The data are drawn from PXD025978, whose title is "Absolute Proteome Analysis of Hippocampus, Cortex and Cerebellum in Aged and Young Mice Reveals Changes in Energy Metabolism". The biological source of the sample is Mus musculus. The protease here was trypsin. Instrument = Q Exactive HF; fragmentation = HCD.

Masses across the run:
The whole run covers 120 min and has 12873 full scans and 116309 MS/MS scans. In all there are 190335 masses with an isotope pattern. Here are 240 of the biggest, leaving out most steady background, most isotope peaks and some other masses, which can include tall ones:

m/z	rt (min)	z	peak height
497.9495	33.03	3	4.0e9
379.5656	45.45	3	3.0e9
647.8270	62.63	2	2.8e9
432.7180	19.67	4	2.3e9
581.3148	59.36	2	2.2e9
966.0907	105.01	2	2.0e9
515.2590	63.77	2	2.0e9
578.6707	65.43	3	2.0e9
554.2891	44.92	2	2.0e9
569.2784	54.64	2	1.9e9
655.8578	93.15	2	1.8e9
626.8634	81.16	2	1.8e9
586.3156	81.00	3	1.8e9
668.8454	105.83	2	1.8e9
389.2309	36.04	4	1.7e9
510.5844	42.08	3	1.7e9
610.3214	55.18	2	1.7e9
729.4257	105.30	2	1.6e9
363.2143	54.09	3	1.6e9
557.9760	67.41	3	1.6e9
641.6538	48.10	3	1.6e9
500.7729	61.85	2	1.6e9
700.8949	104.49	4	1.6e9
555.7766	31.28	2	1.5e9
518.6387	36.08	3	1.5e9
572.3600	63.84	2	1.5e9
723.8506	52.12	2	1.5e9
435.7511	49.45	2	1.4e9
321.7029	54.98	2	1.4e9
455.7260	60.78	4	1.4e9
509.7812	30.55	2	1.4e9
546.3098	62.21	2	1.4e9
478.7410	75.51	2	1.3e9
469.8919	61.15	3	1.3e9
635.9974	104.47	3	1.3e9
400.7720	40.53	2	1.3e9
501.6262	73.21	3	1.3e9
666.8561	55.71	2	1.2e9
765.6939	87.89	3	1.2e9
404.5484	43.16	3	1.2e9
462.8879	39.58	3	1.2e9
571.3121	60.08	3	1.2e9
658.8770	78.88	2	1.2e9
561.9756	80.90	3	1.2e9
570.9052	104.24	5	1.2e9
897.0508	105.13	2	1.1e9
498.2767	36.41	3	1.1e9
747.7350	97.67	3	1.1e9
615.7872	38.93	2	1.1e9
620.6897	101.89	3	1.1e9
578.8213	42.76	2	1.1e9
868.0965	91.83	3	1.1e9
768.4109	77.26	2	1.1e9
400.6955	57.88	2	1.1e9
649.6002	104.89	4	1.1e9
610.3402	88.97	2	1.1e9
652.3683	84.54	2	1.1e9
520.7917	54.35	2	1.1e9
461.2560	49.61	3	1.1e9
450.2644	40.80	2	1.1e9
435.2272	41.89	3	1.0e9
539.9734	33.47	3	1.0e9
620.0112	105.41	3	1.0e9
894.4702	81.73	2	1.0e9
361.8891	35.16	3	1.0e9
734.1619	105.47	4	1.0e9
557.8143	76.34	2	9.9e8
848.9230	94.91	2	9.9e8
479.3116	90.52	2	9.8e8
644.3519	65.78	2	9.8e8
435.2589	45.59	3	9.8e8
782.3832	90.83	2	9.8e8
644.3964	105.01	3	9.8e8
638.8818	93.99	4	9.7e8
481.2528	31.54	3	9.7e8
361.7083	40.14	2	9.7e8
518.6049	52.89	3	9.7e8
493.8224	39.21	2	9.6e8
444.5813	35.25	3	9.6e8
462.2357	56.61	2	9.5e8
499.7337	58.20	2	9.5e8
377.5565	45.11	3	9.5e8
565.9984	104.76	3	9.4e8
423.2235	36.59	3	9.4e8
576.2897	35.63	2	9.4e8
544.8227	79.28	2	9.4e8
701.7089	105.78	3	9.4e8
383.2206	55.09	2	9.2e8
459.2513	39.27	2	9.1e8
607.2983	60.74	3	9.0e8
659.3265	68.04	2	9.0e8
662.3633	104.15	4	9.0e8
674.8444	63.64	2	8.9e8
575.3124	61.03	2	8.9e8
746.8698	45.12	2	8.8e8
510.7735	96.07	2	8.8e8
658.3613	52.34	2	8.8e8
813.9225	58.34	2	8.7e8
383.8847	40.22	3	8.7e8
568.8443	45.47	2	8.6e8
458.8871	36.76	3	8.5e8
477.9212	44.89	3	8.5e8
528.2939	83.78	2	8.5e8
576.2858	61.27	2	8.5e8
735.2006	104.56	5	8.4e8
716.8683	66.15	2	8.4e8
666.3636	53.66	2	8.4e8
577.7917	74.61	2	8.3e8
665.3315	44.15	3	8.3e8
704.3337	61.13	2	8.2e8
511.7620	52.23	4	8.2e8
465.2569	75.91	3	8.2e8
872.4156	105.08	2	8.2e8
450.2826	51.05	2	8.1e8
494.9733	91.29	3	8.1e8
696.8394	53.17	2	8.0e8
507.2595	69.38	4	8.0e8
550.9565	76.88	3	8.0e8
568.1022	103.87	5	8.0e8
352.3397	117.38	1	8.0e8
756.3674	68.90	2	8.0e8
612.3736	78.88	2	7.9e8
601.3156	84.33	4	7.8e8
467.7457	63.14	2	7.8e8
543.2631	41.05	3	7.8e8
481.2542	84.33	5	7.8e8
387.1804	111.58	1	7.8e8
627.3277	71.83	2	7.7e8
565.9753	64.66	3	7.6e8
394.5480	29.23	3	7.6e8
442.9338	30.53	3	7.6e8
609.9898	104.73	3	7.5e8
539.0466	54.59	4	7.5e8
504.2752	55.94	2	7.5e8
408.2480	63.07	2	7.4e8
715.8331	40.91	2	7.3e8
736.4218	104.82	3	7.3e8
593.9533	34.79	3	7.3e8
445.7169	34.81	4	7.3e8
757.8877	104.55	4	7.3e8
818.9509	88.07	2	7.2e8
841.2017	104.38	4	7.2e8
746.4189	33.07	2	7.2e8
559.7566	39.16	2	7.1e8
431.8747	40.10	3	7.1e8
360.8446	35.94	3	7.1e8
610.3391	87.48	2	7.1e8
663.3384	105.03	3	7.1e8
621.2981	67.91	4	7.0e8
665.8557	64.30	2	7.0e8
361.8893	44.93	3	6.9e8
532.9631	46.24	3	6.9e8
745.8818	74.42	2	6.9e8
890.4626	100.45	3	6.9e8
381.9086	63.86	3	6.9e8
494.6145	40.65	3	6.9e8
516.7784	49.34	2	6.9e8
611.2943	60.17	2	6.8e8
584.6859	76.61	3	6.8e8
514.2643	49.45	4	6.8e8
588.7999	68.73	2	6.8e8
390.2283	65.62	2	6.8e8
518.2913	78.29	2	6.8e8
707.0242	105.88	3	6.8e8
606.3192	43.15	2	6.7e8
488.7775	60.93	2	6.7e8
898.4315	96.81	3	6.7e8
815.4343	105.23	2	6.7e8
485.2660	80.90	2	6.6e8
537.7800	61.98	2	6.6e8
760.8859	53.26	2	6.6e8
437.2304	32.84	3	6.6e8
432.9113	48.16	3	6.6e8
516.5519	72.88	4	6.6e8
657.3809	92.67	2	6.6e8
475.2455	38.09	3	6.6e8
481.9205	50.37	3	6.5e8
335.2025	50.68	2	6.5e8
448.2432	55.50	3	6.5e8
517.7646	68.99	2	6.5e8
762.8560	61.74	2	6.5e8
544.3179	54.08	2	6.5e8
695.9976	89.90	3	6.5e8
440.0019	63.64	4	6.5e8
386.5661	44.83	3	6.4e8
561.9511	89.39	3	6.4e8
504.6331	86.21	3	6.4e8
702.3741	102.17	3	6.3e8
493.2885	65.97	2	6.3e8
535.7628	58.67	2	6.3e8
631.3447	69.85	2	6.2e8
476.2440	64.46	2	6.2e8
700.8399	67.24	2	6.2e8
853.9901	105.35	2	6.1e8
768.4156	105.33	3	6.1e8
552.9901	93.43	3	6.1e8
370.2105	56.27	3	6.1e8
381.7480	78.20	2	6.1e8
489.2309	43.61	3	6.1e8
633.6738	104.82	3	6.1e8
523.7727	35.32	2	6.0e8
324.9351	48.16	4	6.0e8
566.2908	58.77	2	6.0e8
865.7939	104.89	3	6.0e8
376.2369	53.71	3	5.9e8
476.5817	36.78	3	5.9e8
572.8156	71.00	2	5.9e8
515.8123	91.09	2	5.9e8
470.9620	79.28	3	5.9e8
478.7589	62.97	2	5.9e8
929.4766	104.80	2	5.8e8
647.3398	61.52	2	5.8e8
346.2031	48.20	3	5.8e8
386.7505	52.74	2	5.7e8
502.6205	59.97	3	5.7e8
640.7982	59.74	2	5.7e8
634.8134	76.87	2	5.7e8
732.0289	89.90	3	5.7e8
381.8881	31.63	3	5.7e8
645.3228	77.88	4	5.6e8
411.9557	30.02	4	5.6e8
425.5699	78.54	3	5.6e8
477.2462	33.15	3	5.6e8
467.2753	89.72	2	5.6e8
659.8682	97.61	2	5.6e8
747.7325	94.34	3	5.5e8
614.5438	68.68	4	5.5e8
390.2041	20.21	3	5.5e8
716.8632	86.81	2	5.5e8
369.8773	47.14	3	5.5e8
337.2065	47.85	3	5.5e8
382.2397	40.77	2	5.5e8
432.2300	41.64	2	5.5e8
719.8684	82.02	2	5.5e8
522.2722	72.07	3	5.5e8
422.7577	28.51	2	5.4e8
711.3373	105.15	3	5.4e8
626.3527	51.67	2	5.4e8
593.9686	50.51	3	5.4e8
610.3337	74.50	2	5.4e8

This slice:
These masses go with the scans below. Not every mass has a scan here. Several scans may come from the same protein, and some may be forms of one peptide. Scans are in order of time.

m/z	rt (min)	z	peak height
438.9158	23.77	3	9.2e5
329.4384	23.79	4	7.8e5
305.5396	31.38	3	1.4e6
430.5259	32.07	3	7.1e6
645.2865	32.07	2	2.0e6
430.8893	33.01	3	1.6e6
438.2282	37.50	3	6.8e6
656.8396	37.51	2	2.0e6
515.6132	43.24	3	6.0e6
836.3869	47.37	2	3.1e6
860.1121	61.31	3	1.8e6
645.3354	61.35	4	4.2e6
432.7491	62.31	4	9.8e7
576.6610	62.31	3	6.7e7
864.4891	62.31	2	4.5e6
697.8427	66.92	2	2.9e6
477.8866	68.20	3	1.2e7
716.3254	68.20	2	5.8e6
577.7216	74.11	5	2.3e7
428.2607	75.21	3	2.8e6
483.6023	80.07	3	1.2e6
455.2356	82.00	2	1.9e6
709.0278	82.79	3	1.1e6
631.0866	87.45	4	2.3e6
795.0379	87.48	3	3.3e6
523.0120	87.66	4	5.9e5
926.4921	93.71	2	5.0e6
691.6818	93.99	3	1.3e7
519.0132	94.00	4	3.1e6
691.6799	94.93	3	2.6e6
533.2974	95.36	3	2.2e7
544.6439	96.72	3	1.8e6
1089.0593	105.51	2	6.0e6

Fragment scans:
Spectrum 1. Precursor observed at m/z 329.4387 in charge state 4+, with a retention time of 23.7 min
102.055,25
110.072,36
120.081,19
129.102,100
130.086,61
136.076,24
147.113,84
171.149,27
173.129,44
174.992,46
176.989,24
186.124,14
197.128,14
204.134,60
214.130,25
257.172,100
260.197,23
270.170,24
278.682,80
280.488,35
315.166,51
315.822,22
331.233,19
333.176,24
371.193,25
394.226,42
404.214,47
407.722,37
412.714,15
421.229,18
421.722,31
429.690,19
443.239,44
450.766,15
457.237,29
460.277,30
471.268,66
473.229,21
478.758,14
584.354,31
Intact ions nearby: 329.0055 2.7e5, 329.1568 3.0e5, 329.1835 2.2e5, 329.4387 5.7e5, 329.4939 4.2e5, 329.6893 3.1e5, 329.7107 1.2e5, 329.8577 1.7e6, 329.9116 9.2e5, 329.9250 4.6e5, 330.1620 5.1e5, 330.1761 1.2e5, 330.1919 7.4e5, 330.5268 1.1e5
Explained peaks: 102.06 is E immonium; 129.10 is y1-H2O; 130.09 is y1-NH3; 147.11 is y1; 260.20 is y2; 315.17 is internal TAAA; 331.23 is y3; 371.19 is b6++; 412.71 is b7-H2O++; 421.72 is b7++; 457.24 is b8++
Peptide matches:
- AMRRPETAAALK - 99%

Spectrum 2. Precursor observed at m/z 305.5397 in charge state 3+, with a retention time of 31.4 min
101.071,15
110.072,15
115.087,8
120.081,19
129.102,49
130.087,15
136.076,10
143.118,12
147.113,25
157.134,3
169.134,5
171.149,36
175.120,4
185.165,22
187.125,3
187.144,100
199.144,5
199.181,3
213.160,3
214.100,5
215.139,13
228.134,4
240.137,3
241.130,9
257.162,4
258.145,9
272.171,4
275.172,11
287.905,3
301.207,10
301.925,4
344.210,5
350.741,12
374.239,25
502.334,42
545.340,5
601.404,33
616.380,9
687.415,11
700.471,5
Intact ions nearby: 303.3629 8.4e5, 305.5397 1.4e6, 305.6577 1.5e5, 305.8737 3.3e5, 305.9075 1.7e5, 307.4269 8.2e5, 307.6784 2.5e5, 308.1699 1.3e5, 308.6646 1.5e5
Explained peaks: 101.07 is Q immonium; 129.10 is y1-H2O; 130.09 is y1-NH3; 147.11 is y1; 171.15 is internal VV-CO; 185.17 is internal LV-CO; 187.14 is a2; 199.14 is internal VV; 213.16 is internal LV; 215.14 is b2; 228.13 is internal VQ; 257.16 is y2-H2O; 258.15 is y2-NH3; 275.17 is y2; 301.21 is y5++; 350.74 is y6++; 374.24 is y3; 502.33 is y4; 601.40 is y5; 700.47 is y6
Peptide matches:
- TLVVKVQK - 99%

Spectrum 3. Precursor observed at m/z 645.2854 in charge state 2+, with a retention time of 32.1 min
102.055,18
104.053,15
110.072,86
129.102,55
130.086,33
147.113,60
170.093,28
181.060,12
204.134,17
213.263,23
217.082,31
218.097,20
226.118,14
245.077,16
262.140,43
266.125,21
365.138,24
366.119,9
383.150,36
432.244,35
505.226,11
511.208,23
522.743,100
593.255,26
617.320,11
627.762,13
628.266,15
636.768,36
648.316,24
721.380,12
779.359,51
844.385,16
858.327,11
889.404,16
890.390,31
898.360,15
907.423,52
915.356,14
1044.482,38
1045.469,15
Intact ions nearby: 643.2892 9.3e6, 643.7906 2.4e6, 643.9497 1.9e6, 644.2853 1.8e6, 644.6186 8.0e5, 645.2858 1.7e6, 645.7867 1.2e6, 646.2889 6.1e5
Explained peaks: 104.05 is M immonium; 110.07 is H immonium; 129.10 is y1-H2O; 130.09 is y1-NH3; 147.11 is y1; 217.08 is internal TD; 218.10 is a2; 262.14 is y2; 266.13 is internal HQ; 365.14 is b3-H2O; 366.12 is b3-NH3; 383.15 is b3; 432.24 is y4; 511.21 is b4; 522.74 is y9++; 636.77 is p-NH3++; 648.32 is y6; 779.36 is y7; 858.33 is b7; 889.40 is y8-H2O; 890.39 is y8-NH3; 907.42 is y8; 915.36 is b8; 1044.48 is y9
Peptide matches:
- NMHQMTDGLDK - 99%

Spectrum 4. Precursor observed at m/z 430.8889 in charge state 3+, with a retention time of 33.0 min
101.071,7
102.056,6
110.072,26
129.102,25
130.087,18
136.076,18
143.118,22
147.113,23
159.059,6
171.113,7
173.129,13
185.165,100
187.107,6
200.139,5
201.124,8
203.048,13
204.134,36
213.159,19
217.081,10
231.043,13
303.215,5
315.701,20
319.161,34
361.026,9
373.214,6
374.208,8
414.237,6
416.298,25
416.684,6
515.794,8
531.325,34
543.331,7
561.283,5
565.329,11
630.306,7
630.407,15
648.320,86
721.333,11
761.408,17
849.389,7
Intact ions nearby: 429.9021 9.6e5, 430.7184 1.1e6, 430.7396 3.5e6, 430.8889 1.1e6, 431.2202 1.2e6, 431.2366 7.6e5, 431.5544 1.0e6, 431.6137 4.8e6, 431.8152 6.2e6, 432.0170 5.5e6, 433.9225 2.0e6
Explained peaks: 101.07 is Q immonium; 129.10 is y1-H2O; 130.09 is y1-NH3; 143.12 is a2; 147.11 is y1; 171.11 is b2; 303.22 is y2; 416.68 is y7-NH3++; 721.33 is y6; 849.39 is y7
Peptide matches:
- AVASLQGDMDRK - 90%

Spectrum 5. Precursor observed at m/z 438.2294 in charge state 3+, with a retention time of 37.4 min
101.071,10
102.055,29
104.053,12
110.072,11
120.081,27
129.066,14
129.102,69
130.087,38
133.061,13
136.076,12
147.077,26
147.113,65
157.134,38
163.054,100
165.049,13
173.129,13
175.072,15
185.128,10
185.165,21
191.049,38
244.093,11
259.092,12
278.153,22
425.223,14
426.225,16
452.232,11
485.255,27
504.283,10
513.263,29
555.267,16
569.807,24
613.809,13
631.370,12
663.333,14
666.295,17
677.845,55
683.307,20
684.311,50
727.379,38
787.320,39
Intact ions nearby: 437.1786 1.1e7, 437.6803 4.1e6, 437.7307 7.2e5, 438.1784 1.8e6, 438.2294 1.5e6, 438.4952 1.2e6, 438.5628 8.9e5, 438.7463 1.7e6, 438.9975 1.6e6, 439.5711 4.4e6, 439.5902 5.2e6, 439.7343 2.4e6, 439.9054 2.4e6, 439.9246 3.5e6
Explained peaks: 104.05 is M immonium; 129.10 is y1-H2O; 130.09 is y1-NH3; 136.08 is Y immonium; 147.08 is a2; 147.11 is y1; 175.07 is b2; 513.26 is y8++; 569.81 is y9++
Peptide matches:
- SSLMNRYVTNK - 90%

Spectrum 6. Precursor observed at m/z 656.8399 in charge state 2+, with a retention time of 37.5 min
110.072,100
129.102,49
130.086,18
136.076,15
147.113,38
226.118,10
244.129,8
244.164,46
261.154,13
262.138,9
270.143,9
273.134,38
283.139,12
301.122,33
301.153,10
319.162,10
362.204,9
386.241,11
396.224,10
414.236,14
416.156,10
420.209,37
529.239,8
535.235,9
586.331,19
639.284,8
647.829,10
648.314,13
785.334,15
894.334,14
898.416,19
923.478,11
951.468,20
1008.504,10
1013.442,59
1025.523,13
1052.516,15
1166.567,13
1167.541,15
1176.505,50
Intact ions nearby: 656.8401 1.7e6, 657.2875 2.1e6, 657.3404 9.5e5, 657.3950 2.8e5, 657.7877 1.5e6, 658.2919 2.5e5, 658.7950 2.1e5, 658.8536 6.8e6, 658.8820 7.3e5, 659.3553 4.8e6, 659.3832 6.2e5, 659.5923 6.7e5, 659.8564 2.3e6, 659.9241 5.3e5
Explained peaks: 129.10 is y1-H2O; 130.09 is y1-NH3; 136.08 is Y immonium; 147.11 is y1; 244.13 is y2-NH3; 261.15 is y2; 270.14 is b3-H2O; 362.20 is y3; 647.83 is p-H2O++; 648.31 is p-NH3++; 923.48 is a8; 951.47 is b8; 1008.50 is y8-NH3; 1025.52 is y8; 1052.52 is b9; 1166.57 is b10
Peptide matches:
- SSLMNRYVTNK - 90%
Probable co-eluting peptide: HYDLSYDTGDK, charge 2, m/z 657.29; its peaks: 262.14 is y2; 319.16 is y3; 416.16 is b3; 420.21 is y4; 529.24 is b4; 535.24 is y5; 785.33 is y7; 898.42 is y8; 1013.44 is y9; 1176.51 is y10

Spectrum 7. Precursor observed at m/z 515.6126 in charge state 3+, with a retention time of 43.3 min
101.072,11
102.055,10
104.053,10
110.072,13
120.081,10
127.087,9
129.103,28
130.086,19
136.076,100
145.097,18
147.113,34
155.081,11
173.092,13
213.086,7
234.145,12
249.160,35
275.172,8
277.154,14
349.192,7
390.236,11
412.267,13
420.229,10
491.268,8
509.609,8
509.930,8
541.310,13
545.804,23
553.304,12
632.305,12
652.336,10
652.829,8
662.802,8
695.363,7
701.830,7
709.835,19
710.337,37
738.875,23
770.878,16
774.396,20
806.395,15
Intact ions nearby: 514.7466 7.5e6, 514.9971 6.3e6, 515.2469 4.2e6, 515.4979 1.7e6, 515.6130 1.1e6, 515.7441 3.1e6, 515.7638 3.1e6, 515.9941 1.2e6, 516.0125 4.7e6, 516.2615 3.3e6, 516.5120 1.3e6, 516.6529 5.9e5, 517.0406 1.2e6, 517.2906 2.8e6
Explained peaks: 101.07 is a1; 104.05 is M immonium; 129.10 is y1-H2O; 130.09 is y1-NH3; 147.11 is y1; 509.61 is p-H2O+++; 509.93 is p-NH3+++; 652.34 is y11++
Peptide matches:
- QLLMQDGTQRNLK - 60%
- other - 40%

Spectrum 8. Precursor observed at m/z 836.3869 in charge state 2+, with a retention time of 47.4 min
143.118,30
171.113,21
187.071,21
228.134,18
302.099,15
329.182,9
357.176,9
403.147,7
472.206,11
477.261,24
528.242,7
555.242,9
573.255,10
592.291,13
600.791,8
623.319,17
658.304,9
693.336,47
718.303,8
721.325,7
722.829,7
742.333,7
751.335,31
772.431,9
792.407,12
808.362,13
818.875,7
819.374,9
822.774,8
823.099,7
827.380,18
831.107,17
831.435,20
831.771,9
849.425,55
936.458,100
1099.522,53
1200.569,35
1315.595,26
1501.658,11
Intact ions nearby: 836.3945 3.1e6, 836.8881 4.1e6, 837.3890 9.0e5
Explained peaks: 143.12 is a2; 171.11 is b2; 187.07 is internal GE; 228.13 is b3; 302.10 is internal GED; 329.18 is a4; 357.18 is b4; 403.15 is internal GEDT; 472.21 is b5; 477.26 is y4; 555.24 is b6-H2O; 573.26 is b6; 592.29 is y5; 600.79 is y11++; 658.30 is y12++; 693.34 is y6; 718.30 is b7-H2O; 722.83 is y13++; 742.33 is y14-H2O++; 751.34 is y14++; 792.41 is y7; 827.38 is p-H2O++; 849.43 is y8; 936.46 is y9; 1099.52 is y10; 1200.57 is y11; 1315.60 is y12; 1501.66 is y14
Peptide matches:
- GLGEDTYSGVTDCARK - 99%

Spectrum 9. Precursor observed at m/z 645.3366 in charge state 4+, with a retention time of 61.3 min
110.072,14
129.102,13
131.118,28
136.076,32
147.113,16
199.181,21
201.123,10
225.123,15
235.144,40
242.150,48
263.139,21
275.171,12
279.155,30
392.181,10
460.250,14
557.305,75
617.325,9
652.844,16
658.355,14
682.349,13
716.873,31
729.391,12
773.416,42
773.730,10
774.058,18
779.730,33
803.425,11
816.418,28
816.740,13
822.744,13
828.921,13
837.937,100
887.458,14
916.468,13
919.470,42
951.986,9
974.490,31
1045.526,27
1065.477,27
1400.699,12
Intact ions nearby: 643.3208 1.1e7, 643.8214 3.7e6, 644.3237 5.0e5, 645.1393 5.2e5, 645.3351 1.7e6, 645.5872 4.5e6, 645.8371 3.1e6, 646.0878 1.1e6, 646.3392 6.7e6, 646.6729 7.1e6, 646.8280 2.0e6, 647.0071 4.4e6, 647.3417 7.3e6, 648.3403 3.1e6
Explained peaks: 110.07 is H immonium; 225.12 is b2-NH3; 242.15 is b2; 279.16 is y5++; 460.25 is y4; 557.31 is y5; 658.36 is y6; 729.39 is y7; 779.73 is y23+++; 816.42 is y8; 887.46 is y9; 916.47 is b18-H2O++; 951.99 is b19-H2O++; 974.49 is y10; 1045.53 is y11
Peptide matches:
- IQLQDAGRLAVCHQASASATPTSRP - 90%

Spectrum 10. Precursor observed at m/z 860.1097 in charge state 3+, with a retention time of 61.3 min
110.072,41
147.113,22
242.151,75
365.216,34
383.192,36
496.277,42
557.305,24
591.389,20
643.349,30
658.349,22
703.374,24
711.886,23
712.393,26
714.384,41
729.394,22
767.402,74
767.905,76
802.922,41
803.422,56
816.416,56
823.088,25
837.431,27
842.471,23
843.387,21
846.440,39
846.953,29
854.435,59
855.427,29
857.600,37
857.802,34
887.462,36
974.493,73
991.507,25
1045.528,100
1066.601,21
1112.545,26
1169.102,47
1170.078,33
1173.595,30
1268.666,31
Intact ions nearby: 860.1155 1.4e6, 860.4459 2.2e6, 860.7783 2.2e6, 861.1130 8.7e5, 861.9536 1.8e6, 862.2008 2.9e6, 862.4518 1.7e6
Same neutral mass as scan 9, at another charge and at about the same time. Recurring here: scan 9's b2, y5, y6, y7, y8, y9, y10 and y11.
Explained peaks: 110.07 is H immonium; 242.15 is b2; 557.31 is y5; 658.35 is y6; 703.37 is b13++; 729.39 is y7; 767.40 is b14++; 767.91 is b14++ 13C; 802.92 is b15++; 803.42 is b15++ 13C; 816.42 is y8; 837.43 is b16-H2O++; 846.44 is b16++; 854.44 is p-NH3+++; 887.46 is y9; 974.49 is y10; 1045.53 is y11; 1066.60 is b10; 1112.55 is y22++; 1169.10 is y23++; 1173.60 is y12; 1268.67 is b12
Peptide matches:
- IQLQDAGRLAVCHQASASATPTSRP - 99%

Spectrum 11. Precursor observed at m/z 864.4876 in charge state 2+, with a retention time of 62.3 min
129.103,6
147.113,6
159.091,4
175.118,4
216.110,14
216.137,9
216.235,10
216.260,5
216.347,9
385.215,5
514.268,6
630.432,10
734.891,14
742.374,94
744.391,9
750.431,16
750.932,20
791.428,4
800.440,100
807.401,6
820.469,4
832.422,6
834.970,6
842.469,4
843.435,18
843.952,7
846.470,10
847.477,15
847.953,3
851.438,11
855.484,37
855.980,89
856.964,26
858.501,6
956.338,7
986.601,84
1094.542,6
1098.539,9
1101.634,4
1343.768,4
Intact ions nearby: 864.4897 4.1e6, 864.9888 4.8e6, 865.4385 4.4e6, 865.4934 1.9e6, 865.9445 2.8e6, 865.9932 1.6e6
Explained peaks: 129.10 is y1-H2O; 147.11 is y1; 385.22 is b3; 514.27 is b4; 630.43 is y5; 734.89 is b13++; 742.37 is b6; 750.43 is y13++; 750.93 is y13++ 13C; 791.43 is b14++; 855.48 is p-H2O++; 855.98 is p-NH3++; 986.60 is y9; 1098.54 is b10; 1101.63 is y10; 1343.77 is y12
Peptide matches:
- VEREIDGGLETLRLK - 99%

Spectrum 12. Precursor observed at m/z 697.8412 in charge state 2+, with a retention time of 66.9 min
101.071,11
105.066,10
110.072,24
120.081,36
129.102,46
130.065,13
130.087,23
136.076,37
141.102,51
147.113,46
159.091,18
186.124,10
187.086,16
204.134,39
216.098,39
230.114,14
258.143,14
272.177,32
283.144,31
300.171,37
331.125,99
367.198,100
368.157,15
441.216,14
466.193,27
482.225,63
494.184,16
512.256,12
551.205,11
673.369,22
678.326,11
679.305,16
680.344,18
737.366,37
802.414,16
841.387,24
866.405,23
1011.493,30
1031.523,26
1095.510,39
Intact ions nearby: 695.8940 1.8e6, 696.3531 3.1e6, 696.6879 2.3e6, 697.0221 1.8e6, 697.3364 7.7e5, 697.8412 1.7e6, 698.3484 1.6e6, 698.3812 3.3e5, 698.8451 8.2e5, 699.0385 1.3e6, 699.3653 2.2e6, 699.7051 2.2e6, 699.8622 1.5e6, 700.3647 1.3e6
Explained peaks: 101.07 is Q immonium; 120.08 is F immonium; 129.10 is y1-H2O; 130.09 is y1-NH3; 147.11 is y1; 159.09 is W immonium; 272.18 is a2; 300.17 is b2; 441.22 is y3; 512.26 is y4; 673.37 is y7-CH4SO; 680.34 is y6; 737.37 is y7; 802.41 is y8-CH4SO; 866.41 is y8; 1031.52 is y10-CH4SO; 1095.51 is y10
Peptide matches:
- LWTQEGPAAFM[+15.9949]K - 99%

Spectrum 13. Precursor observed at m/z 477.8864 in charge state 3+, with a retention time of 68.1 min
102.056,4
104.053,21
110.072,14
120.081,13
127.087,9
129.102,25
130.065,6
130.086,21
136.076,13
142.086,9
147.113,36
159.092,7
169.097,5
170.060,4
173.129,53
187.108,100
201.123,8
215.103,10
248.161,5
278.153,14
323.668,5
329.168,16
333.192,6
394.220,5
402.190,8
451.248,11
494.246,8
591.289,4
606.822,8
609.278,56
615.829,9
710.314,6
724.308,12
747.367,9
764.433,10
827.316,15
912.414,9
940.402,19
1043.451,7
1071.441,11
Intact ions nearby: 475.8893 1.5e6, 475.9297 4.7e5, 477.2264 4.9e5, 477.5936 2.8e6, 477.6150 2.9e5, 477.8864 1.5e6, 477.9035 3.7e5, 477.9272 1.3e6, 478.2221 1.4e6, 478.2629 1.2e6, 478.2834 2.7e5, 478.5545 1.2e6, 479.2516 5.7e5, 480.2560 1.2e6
Explained peaks: 104.05 is M immonium; 129.10 is y1-H2O; 130.09 is y1-NH3; 136.08 is Y immonium; 147.11 is y1; 187.11 is a2; 215.10 is b2; 278.15 is y2; 494.25 is y4; 591.29 is b5; 609.28 is y5; 710.31 is y6
Peptide matches:
- DVYRGMTDCLMK - 99%

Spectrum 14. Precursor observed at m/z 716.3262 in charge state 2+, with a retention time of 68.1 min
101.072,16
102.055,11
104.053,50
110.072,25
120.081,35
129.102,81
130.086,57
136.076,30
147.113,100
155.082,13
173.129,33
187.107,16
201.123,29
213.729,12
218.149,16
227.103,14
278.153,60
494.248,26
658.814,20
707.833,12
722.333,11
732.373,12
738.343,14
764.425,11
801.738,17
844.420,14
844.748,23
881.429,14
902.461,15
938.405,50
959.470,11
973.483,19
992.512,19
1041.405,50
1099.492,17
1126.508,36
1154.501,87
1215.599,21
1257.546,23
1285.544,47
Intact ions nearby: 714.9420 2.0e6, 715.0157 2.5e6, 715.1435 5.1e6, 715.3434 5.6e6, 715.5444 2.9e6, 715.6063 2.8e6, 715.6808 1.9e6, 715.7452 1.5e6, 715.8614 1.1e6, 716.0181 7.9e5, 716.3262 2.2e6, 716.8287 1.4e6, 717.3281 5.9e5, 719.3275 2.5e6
The same neutral mass as scan 13, in a different charge state and at about the same time. Shared peaks include scan 13's y1, y2 and y4.
Explained peaks: 104.05 is M immonium; 129.10 is y1-H2O; 130.09 is y1-NH3; 136.08 is Y immonium; 147.11 is y1; 187.11 is a2; 278.15 is y2; 494.25 is y4; 658.81 is y11++; 722.33 is b6; 938.41 is b8; 1041.41 is b9; 1126.51 is a10; 1154.50 is b10; 1257.55 is a11; 1285.54 is b11
Peptide matches:
- DVYRGMTDCLMK - 99%

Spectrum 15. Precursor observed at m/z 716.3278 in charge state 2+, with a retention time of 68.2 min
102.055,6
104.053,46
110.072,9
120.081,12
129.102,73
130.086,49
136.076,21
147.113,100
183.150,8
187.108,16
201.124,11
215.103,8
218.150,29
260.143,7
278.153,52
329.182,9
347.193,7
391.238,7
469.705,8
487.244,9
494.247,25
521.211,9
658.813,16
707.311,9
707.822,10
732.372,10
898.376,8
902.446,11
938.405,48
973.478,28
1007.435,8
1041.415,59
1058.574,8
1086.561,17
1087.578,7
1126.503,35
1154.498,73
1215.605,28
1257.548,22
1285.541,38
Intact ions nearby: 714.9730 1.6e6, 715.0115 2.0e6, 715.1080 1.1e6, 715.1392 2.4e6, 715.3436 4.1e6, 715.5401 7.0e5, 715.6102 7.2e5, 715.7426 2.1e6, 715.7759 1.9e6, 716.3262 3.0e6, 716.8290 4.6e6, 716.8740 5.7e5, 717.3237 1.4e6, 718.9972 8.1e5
Same precursor as scan 14 and at about the same time. Recurring here: that scan's b8, b9, b10, b11, y1, y2, y4 and y11++.
Explained peaks: 104.05 is M immonium; 129.10 is y1-H2O; 130.09 is y1-NH3; 136.08 is Y immonium; 147.11 is y1; 187.11 is a2; 215.10 is b2; 260.14 is y2-H2O; 278.15 is y2; 391.24 is y3; 469.71 is b8++; 494.25 is y4; 521.21 is b9++; 658.81 is y11++; 898.38 is y8; 938.41 is b8; 1041.42 is b9; 1126.50 is a10; 1154.50 is b10; 1257.55 is a11; 1285.54 is b11
Peptide matches:
- DVYRGMTDCLMK - 99%

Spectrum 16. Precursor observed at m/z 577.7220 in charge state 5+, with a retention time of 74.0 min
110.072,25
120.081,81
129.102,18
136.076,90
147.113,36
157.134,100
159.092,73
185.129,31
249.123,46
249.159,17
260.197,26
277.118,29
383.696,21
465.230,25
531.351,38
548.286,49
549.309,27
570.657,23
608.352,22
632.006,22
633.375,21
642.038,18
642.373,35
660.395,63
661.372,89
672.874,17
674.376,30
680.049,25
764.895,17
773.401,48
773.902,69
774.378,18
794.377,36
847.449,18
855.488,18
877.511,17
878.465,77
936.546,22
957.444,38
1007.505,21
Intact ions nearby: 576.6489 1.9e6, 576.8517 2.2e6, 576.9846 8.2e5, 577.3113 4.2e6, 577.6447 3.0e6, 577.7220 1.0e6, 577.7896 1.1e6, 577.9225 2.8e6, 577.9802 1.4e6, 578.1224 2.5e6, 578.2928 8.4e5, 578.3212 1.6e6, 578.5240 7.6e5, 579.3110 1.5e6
Explained peaks: none made
Peptide matches: no peptide assigned

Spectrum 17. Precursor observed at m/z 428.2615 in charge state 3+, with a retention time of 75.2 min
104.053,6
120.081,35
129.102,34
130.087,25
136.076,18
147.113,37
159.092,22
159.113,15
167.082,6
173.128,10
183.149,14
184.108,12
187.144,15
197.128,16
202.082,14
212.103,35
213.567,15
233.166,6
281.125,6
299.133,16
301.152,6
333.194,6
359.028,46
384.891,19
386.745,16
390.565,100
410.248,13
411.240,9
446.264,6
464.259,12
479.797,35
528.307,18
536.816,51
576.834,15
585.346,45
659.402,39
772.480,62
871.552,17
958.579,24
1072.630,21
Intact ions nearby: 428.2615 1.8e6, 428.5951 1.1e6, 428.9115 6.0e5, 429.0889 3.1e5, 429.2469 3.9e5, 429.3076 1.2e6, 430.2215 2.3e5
Explained peaks: 129.10 is y1-H2O; 130.09 is y1-NH3; 147.11 is y1; 159.09 is W immonium; 183.15 is a2; 184.11 is internal PN-CO; 202.08 is internal NS; 212.10 is internal PN; 281.13 is internal PNS-H2O; 299.13 is internal PNS; 301.15 is internal NSV; 333.19 is y2; 386.75 is y6++; 390.57 is y10+++; 410.25 is b8-H2O++; 479.80 is y8++; 528.31 is y9-NH3++; 536.82 is y9++; 576.83 is y10-NH3++; 585.35 is y10++; 659.40 is y5; 772.48 is y6; 871.55 is y7; 958.58 is y8; 1072.63 is y9
Peptide matches:
- LPNSVLGRIWK - 99%

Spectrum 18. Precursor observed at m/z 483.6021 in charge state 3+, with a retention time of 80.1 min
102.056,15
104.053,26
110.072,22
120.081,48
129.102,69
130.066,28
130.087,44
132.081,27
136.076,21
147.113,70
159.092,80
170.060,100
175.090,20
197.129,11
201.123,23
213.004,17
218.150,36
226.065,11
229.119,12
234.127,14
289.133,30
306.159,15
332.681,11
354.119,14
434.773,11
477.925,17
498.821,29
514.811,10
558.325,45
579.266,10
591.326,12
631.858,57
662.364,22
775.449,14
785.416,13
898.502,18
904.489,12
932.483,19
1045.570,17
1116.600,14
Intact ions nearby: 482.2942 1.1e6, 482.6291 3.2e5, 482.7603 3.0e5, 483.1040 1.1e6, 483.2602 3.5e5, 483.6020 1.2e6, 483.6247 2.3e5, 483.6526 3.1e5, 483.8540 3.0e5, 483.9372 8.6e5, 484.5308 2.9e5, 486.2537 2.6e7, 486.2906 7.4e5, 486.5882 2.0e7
Explained peaks: 102.06 is E immonium; 120.08 is F immonium; 129.10 is y1-H2O; 130.09 is y1-NH3; 147.11 is y1; 159.09 is W immonium; 201.12 is y2-NH3; 218.15 is y2; 229.12 is internal EV; 306.16 is a2; 477.93 is p-NH3+++; 514.81 is y9++; 558.33 is y10++; 631.86 is y11++; 898.50 is y8-NH3
Peptide matches:
- WFSLEREVALAK - 90%

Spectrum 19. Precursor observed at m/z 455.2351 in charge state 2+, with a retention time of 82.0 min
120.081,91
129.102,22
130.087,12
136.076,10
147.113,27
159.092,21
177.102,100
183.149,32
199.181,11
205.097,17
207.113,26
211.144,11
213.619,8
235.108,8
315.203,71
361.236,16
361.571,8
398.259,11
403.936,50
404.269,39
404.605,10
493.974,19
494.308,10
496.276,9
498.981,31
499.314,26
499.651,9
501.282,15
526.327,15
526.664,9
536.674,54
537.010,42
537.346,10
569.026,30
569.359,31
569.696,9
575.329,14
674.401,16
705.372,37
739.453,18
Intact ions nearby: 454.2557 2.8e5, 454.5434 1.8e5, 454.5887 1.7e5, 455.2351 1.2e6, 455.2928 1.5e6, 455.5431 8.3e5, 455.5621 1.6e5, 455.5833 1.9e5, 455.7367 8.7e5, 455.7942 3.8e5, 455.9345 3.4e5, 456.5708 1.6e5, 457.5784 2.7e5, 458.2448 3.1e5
Explained peaks: 120.08 is F immonium; 129.10 is y1-H2O; 130.09 is y1-NH3; 147.11 is y1; 159.09 is W immonium; 177.10 is a2; 205.10 is b2; 315.20 is y3; 501.28 is y4; 705.37 is y6
Peptide matches:
- GFGFWPAK - 99%

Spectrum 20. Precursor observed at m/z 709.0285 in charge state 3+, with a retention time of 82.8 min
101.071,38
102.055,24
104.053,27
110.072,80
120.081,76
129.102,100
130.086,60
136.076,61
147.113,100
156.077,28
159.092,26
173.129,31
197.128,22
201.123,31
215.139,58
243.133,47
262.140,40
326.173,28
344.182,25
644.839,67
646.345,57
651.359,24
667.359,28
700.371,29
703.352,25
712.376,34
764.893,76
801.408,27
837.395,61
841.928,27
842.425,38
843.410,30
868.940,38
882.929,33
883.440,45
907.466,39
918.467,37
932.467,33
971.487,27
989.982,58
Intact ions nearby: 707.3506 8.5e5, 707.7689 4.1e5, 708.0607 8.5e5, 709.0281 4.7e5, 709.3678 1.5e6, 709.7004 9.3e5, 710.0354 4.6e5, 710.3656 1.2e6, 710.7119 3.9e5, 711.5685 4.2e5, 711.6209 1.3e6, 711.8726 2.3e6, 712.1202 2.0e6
Explained peaks: 101.07 is Q immonium; 102.06 is E immonium; 104.05 is M immonium; 110.07 is H immonium; 129.10 is y1-H2O; 130.09 is y1-NH3; 147.11 is y1; 159.09 is W immonium; 201.12 is y2-NH3; 215.14 is a2; 243.13 is b2; 326.17 is b3-H2O; 344.18 is b3; 703.35 is p-NH3+++; 712.38 is y7; 841.93 is y15++; 842.43 is y15++ 13C; 843.41 is y8; 882.93 is y16-NH3++; 971.49 is y9; 989.98 is b18++
Peptide matches:
- LETVGWQLNLQMAHSAQAK - 90%

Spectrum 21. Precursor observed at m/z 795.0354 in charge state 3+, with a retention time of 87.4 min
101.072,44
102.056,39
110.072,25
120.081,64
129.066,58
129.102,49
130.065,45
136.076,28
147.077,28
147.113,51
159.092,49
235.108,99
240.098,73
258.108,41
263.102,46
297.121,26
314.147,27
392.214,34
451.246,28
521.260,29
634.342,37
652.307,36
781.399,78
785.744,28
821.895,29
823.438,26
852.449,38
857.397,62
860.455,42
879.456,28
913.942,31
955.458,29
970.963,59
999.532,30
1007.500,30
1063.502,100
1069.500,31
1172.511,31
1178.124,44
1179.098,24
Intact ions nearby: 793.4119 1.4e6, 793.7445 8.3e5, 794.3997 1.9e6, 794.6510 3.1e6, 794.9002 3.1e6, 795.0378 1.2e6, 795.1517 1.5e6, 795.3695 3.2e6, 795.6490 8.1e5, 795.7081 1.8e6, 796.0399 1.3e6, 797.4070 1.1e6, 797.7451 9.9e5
Explained peaks: 101.07 is Q immonium; 102.06 is a1; 120.08 is F immonium; 129.10 is y1-H2O; 147.11 is y1; 159.09 is W immonium; 240.10 is b2-H2O; 258.11 is b2; 297.12 is b3-H2O; 314.15 is internal QGQ; 392.21 is y4; 521.26 is y5; 634.34 is y6; 652.31 is b6-H2O; 852.45 is y8; 857.40 is y15++; 913.94 is y16++; 955.46 is y9; 970.96 is y17++; 1007.50 is b9-H2O; 1063.50 is y19++; 1069.50 is y10; 1172.51 is y11
Peptide matches:
- EQGQNLARQWCNCAFLESSAK - 99%

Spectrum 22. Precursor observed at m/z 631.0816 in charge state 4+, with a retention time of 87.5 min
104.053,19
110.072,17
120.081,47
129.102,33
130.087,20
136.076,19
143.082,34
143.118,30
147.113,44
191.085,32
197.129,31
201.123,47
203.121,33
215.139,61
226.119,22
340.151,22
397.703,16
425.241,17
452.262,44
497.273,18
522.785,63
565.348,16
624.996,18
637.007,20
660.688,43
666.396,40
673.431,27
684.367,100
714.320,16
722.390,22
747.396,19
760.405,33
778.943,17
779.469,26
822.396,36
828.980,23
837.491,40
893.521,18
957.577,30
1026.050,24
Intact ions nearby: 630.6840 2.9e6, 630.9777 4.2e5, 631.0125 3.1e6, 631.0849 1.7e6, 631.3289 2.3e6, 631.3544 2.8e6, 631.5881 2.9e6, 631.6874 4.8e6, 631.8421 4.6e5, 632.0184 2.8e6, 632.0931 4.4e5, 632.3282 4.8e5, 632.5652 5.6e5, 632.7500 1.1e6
Explained peaks: 104.05 is M immonium; 110.07 is H immonium; 129.10 is y1-H2O; 130.09 is y1-NH3; 147.11 is y1; 215.14 is a2; 340.15 is b3-H2O; 522.79 is y9++; 637.01 is y16+++; 660.69 is y17+++; 684.37 is y18+++; 760.41 is y7; 1026.05 is y18++
Peptide matches:
- EIDIAATLEHLRDQRPGMVQTK - 90%

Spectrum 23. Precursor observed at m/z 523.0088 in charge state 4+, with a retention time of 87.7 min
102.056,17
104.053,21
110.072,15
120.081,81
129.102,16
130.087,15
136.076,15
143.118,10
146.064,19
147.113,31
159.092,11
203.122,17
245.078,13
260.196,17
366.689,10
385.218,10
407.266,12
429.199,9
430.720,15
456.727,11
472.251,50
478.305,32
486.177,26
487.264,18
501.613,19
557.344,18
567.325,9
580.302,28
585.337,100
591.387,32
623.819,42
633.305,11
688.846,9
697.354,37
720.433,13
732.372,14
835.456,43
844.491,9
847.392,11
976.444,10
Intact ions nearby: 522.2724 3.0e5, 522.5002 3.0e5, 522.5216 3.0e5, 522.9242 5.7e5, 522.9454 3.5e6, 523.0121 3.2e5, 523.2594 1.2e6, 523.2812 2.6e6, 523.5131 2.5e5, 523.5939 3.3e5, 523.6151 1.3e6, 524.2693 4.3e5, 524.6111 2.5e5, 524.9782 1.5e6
Explained peaks: 102.06 is E immonium; 104.05 is M immonium; 110.07 is H immonium; 120.08 is F immonium; 129.10 is y1-H2O; 130.09 is y1-NH3; 147.11 is y1; 260.20 is y2; 429.20 is internal AVEE; 486.18 is b4; 844.49 is y7
Peptide matches:
- HSM[+15.9949]NPFCEIAVEEAVRLK - 60%
- other - 40%

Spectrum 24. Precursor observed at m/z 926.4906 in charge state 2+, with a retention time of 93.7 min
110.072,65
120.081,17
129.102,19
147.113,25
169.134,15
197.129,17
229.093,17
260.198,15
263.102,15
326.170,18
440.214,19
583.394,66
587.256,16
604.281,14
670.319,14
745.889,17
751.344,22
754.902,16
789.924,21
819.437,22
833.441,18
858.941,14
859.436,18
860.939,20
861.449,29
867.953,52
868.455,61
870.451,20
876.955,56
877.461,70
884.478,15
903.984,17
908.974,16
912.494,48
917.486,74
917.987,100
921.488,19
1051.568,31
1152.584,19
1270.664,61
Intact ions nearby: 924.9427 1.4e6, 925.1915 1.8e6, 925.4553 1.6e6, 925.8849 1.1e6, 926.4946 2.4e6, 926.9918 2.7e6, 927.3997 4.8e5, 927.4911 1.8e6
Explained peaks: none made
Peptide matches: no peptide assigned

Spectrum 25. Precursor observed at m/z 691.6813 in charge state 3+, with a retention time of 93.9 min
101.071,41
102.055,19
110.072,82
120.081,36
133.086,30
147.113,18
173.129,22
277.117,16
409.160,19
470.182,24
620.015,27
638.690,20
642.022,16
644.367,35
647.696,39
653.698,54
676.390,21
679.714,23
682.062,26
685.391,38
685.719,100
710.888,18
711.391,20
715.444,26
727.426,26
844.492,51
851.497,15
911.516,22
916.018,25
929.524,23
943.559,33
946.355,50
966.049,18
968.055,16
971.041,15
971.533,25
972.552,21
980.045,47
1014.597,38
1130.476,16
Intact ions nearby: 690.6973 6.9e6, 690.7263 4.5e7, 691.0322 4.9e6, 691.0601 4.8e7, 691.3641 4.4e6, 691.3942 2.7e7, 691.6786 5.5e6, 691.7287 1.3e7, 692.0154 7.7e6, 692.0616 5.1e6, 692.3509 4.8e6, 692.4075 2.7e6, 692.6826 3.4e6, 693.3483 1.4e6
Explained peaks: 102.06 is E immonium; 110.07 is H immonium; 120.08 is F immonium; 147.11 is y1; 409.16 is b7++; 470.18 is b4; 715.44 is y6; 844.49 is y7; 943.56 is y8; 946.36 is b8; 1014.60 is y9; 1130.48 is b10
Peptide matches:
- HSMNPFCEIAVEEAVRLK - 90%

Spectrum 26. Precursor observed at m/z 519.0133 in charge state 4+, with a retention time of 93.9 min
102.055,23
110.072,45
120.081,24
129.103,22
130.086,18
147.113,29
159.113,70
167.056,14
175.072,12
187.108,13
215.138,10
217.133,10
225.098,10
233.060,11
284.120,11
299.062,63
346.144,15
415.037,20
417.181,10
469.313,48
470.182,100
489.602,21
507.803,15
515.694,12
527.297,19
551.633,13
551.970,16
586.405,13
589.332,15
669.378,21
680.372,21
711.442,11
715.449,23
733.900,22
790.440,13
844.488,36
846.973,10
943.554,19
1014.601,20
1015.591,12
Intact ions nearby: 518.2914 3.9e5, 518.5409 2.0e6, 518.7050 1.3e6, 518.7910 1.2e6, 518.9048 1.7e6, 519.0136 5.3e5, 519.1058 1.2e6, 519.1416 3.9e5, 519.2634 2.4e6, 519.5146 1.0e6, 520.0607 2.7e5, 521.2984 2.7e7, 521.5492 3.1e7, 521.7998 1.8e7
Same neutral mass as scan 25, in a different charge state and at about the same time. The peaks in common include that scan's b4, y1, y6, y7, y8 and y9.
Explained peaks: 102.06 is E immonium; 110.07 is H immonium; 120.08 is F immonium; 129.10 is y1-H2O; 130.09 is y1-NH3; 147.11 is y1; 225.10 is b2; 233.06 is internal CE; 284.12 is b5++; 346.14 is internal CEI; 417.18 is internal CEIA; 470.18 is b4; 507.80 is y9++; 586.41 is y5; 680.37 is y12++; 715.45 is y6; 844.49 is y7; 943.55 is y8; 1014.60 is y9
Peptide matches:
- HSMNPFCEIAVEEAVRLK - 99%

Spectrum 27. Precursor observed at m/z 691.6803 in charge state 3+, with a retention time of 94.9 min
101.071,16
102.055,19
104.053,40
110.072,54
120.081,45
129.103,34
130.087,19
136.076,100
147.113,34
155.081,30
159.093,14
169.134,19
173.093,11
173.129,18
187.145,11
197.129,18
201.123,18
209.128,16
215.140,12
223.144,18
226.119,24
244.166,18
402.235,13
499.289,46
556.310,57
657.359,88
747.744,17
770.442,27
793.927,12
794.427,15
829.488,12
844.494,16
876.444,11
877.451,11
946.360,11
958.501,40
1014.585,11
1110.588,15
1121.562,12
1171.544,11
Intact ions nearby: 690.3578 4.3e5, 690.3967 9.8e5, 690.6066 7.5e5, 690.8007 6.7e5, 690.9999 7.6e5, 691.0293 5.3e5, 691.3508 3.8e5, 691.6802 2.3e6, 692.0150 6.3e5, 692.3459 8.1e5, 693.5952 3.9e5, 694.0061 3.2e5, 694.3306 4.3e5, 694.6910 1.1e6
Explained peaks: 104.05 is M immonium; 120.08 is F immonium; 129.10 is y1-H2O; 130.09 is y1-NH3; 136.08 is Y immonium; 147.11 is y1; 155.08 is b2-H2O; 169.13 is internal PV-CO; 173.09 is b2; 187.15 is internal IT-CO; 197.13 is internal PV; 215.14 is internal IT; 226.12 is b3-H2O; 402.24 is y4; 499.29 is y5; 556.31 is y6; 657.36 is y7; 770.44 is y8; 958.50 is y10; 1121.56 is y11; 1171.54 is b11
Peptide matches:
- ATAPVSFNYYGMITGPPASK isolated at M+1 - 90%

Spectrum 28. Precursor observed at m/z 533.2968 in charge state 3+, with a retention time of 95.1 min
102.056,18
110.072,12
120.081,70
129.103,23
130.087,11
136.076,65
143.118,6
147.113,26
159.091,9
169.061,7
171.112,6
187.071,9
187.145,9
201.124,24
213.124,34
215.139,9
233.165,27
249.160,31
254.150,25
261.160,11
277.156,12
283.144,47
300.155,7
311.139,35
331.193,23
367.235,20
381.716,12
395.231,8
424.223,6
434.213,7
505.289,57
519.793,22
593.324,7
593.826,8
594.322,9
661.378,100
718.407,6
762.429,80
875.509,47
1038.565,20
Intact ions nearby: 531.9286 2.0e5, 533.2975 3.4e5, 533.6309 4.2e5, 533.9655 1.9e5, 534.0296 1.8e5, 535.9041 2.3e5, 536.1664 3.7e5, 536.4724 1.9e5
Explained peaks: 102.06 is a1; 120.08 is F immonium; 129.10 is y1-H2O; 130.09 is y1-NH3; 136.08 is Y immonium; 143.12 is internal GI-CO; 147.11 is y1; 169.06 is b2-H2O; 171.11 is internal GI; 187.07 is b2; 187.15 is internal IT-CO; 215.14 is internal IT; 233.17 is internal LF-CO; 249.16 is internal YI-CO; 261.16 is internal LF; 277.16 is internal YI; 283.14 is internal FY-CO; 300.16 is b3; 311.14 is internal FY; 331.19 is y5++; 381.72 is y6++; 395.23 is b4-H2O; 424.22 is internal LFY; 519.79 is y8++; 593.32 is y9++; 593.83 is y9++ 13C; 594.32 is y9++ 13C2; 661.38 is y5; 762.43 is y6; 875.51 is y7; 1038.57 is y8
Peptide matches:
- EGILFYITPNFRK - 99%

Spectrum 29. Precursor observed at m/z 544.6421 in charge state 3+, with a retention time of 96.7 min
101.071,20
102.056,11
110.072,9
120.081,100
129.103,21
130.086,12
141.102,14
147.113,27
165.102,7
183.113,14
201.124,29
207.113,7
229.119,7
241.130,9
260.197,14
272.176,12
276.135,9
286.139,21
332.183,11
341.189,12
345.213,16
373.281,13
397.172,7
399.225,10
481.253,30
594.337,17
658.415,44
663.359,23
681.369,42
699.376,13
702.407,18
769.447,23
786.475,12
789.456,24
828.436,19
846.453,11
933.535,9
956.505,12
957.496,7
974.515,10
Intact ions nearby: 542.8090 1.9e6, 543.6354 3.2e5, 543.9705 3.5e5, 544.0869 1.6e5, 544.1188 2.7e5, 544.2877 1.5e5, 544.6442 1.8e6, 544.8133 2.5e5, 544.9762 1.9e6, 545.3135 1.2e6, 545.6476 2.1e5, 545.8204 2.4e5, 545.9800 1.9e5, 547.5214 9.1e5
Explained peaks: 101.07 is Q immonium; 102.06 is a1; 120.08 is F immonium; 129.10 is y1-H2O; 130.09 is y1-NH3; 147.11 is y1; 201.12 is a2; 229.12 is b2; 241.13 is b4-H2O++; 260.20 is y2; 276.14 is internal FQ; 286.14 is internal LGD; 341.19 is b6-H2O++; 373.28 is y3; 399.23 is internal LGDL; 481.25 is b4-H2O; 594.34 is b5-H2O; 658.42 is y6; 681.37 is b6-H2O; 699.38 is b6; 702.41 is y12++; 769.45 is y7-NH3; 786.48 is y7; 828.44 is b7-H2O; 846.45 is b7; 933.54 is y8; 956.51 is b8-H2O; 957.50 is b8-NH3; 974.52 is b8
Peptide matches:
- EVNRLSFQLGDLLK - 99%

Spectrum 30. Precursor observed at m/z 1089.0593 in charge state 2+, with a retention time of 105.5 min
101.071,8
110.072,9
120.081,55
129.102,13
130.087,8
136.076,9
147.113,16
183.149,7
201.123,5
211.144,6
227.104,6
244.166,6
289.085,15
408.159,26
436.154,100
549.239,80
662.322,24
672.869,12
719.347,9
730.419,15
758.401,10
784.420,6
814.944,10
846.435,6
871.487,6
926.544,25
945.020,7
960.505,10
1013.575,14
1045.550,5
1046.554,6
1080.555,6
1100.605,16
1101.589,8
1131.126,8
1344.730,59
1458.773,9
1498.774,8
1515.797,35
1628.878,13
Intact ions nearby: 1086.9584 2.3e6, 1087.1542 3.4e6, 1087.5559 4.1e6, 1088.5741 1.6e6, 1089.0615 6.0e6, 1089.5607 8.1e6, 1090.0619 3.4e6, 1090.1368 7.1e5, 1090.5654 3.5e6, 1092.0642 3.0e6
Explained peaks: 101.07 is Q immonium; 120.08 is F immonium; 129.10 is y1-H2O; 130.09 is y1-NH3; 147.11 is y1; 289.09 is b2; 408.16 is a3; 436.15 is b3; 549.24 is b4; 662.32 is b5; 672.87 is y12++; 719.35 is b6; 730.42 is y6; 758.40 is y14++; 814.94 is y15++; 871.49 is y16++; 926.54 is y8; 945.02 is y17++; 1013.58 is y9; 1100.61 is y10; 1344.73 is y12; 1458.77 is y13; 1498.77 is y14-NH3; 1515.80 is y14; 1628.88 is y15
Peptide matches:
- [+42.0106]-MDFLLGNPFSSPVGQRIEK - 99%

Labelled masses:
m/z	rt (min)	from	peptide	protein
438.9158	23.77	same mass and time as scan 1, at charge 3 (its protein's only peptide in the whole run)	AMRRPETAAALK	Mrps6 (rests on one peptide)
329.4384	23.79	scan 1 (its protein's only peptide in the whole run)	AMRRPETAAALK	Mrps6 (rests on one peptide)
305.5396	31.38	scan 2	TLVVKVQK	Slc6a1
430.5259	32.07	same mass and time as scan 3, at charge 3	NMHQMTDGLDK	Slc6a1
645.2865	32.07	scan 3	NMHQMTDGLDK	Slc6a1
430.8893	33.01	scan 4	AVASLQGDMDRK	Zmynd11
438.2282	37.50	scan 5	SSLMNRYVTNK	Rab9b (or a close relative)
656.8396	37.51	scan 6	SSLMNRYVTNK	Rab9b (or a close relative)
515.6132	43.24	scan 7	QLLMQDGTQRNLK (uncertain)	Slc25a18, if the peptide is right
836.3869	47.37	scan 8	GLGEDTYSGVTDCARK	Slc25a18
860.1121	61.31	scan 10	IQLQDAGRLAVCHQASASATPTSRP	Slc25a18
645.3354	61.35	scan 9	IQLQDAGRLAVCHQASASATPTSRP	Slc25a18
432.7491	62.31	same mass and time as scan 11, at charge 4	VEREIDGGLETLRLK	Etfb
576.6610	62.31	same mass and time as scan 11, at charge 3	VEREIDGGLETLRLK	Etfb
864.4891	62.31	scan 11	VEREIDGGLETLRLK	Etfb
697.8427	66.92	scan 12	LWTQEGPAAFM[+15.9949]K	Slc25a18
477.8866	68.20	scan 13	DVYRGMTDCLMK	Slc25a18
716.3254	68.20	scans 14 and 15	DVYRGMTDCLMK	Slc25a18
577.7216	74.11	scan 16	not assigned	-
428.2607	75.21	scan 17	LPNSVLGRIWK	Ehd2
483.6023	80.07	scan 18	WFSLEREVALAK	Ptprn2
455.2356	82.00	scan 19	GFGFWPAK	Zmynd11
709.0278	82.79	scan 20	LETVGWQLNLQMAHSAQAK	Commd10
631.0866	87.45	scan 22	EIDIAATLEHLRDQRPGMVQTK	Ptprn2
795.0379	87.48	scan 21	EQGQNLARQWCNCAFLESSAK	Rap1a
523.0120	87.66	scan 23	HSM[+15.9949]NPFCEIAVEEAVRLK (uncertain)	Etfb, if the peptide is right
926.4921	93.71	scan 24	not assigned	-
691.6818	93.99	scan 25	HSMNPFCEIAVEEAVRLK	Etfb
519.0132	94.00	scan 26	HSMNPFCEIAVEEAVRLK	Etfb
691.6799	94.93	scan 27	ATAPVSFNYYGMITGPPASK isolated at M+1	Brox
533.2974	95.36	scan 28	EGILFYITPNFRK	Slc6a1
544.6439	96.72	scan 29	EVNRLSFQLGDLLK	Ptprn2
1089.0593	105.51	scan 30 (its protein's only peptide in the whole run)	[+42.0106]-MDFLLGNPFSSPVGQRIEK	Tom1 (rests on one peptide)

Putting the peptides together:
- Scans 2, 3 and 28: 3 peptides of Sodium- and chloride-dependent GABA transporter 1 (Slc6a1, P31648). These scans cover residues 29-36, 196-206 and 266-278 of its 599 residues.
- Scans 4 and 19: 2 peptides of Zinc finger MYND domain-containing protein 11 (Zmynd11, Q8R5C8). These scans cover residues 290-297 and 516-527 of its 602 residues.
- Scans 8, 9, 10, 12, 13, 14 and 15: 4 peptides of Mitochondrial glutamate carrier 2 (Slc25a18, Q9DB41). These scans cover residues 48-59, 133-157 and 260-287 of its 320 residues. Scan 7 may belong here too.
- Scans 11, 25 and 26: 2 peptides of Electron transfer flavoprotein subunit beta (Etfb, Q9DCW4). These scans cover residues 36-53 and 162-176 of its 255 residues. Scan 23 may belong here too.
- Scans 18, 22 and 29: 3 peptides of Receptor-type tyrosine-protein phosphatase N2 (Ptprn2, P80560). These scans cover residues 137-148, 377-390 and 957-978 of its 1001 residues.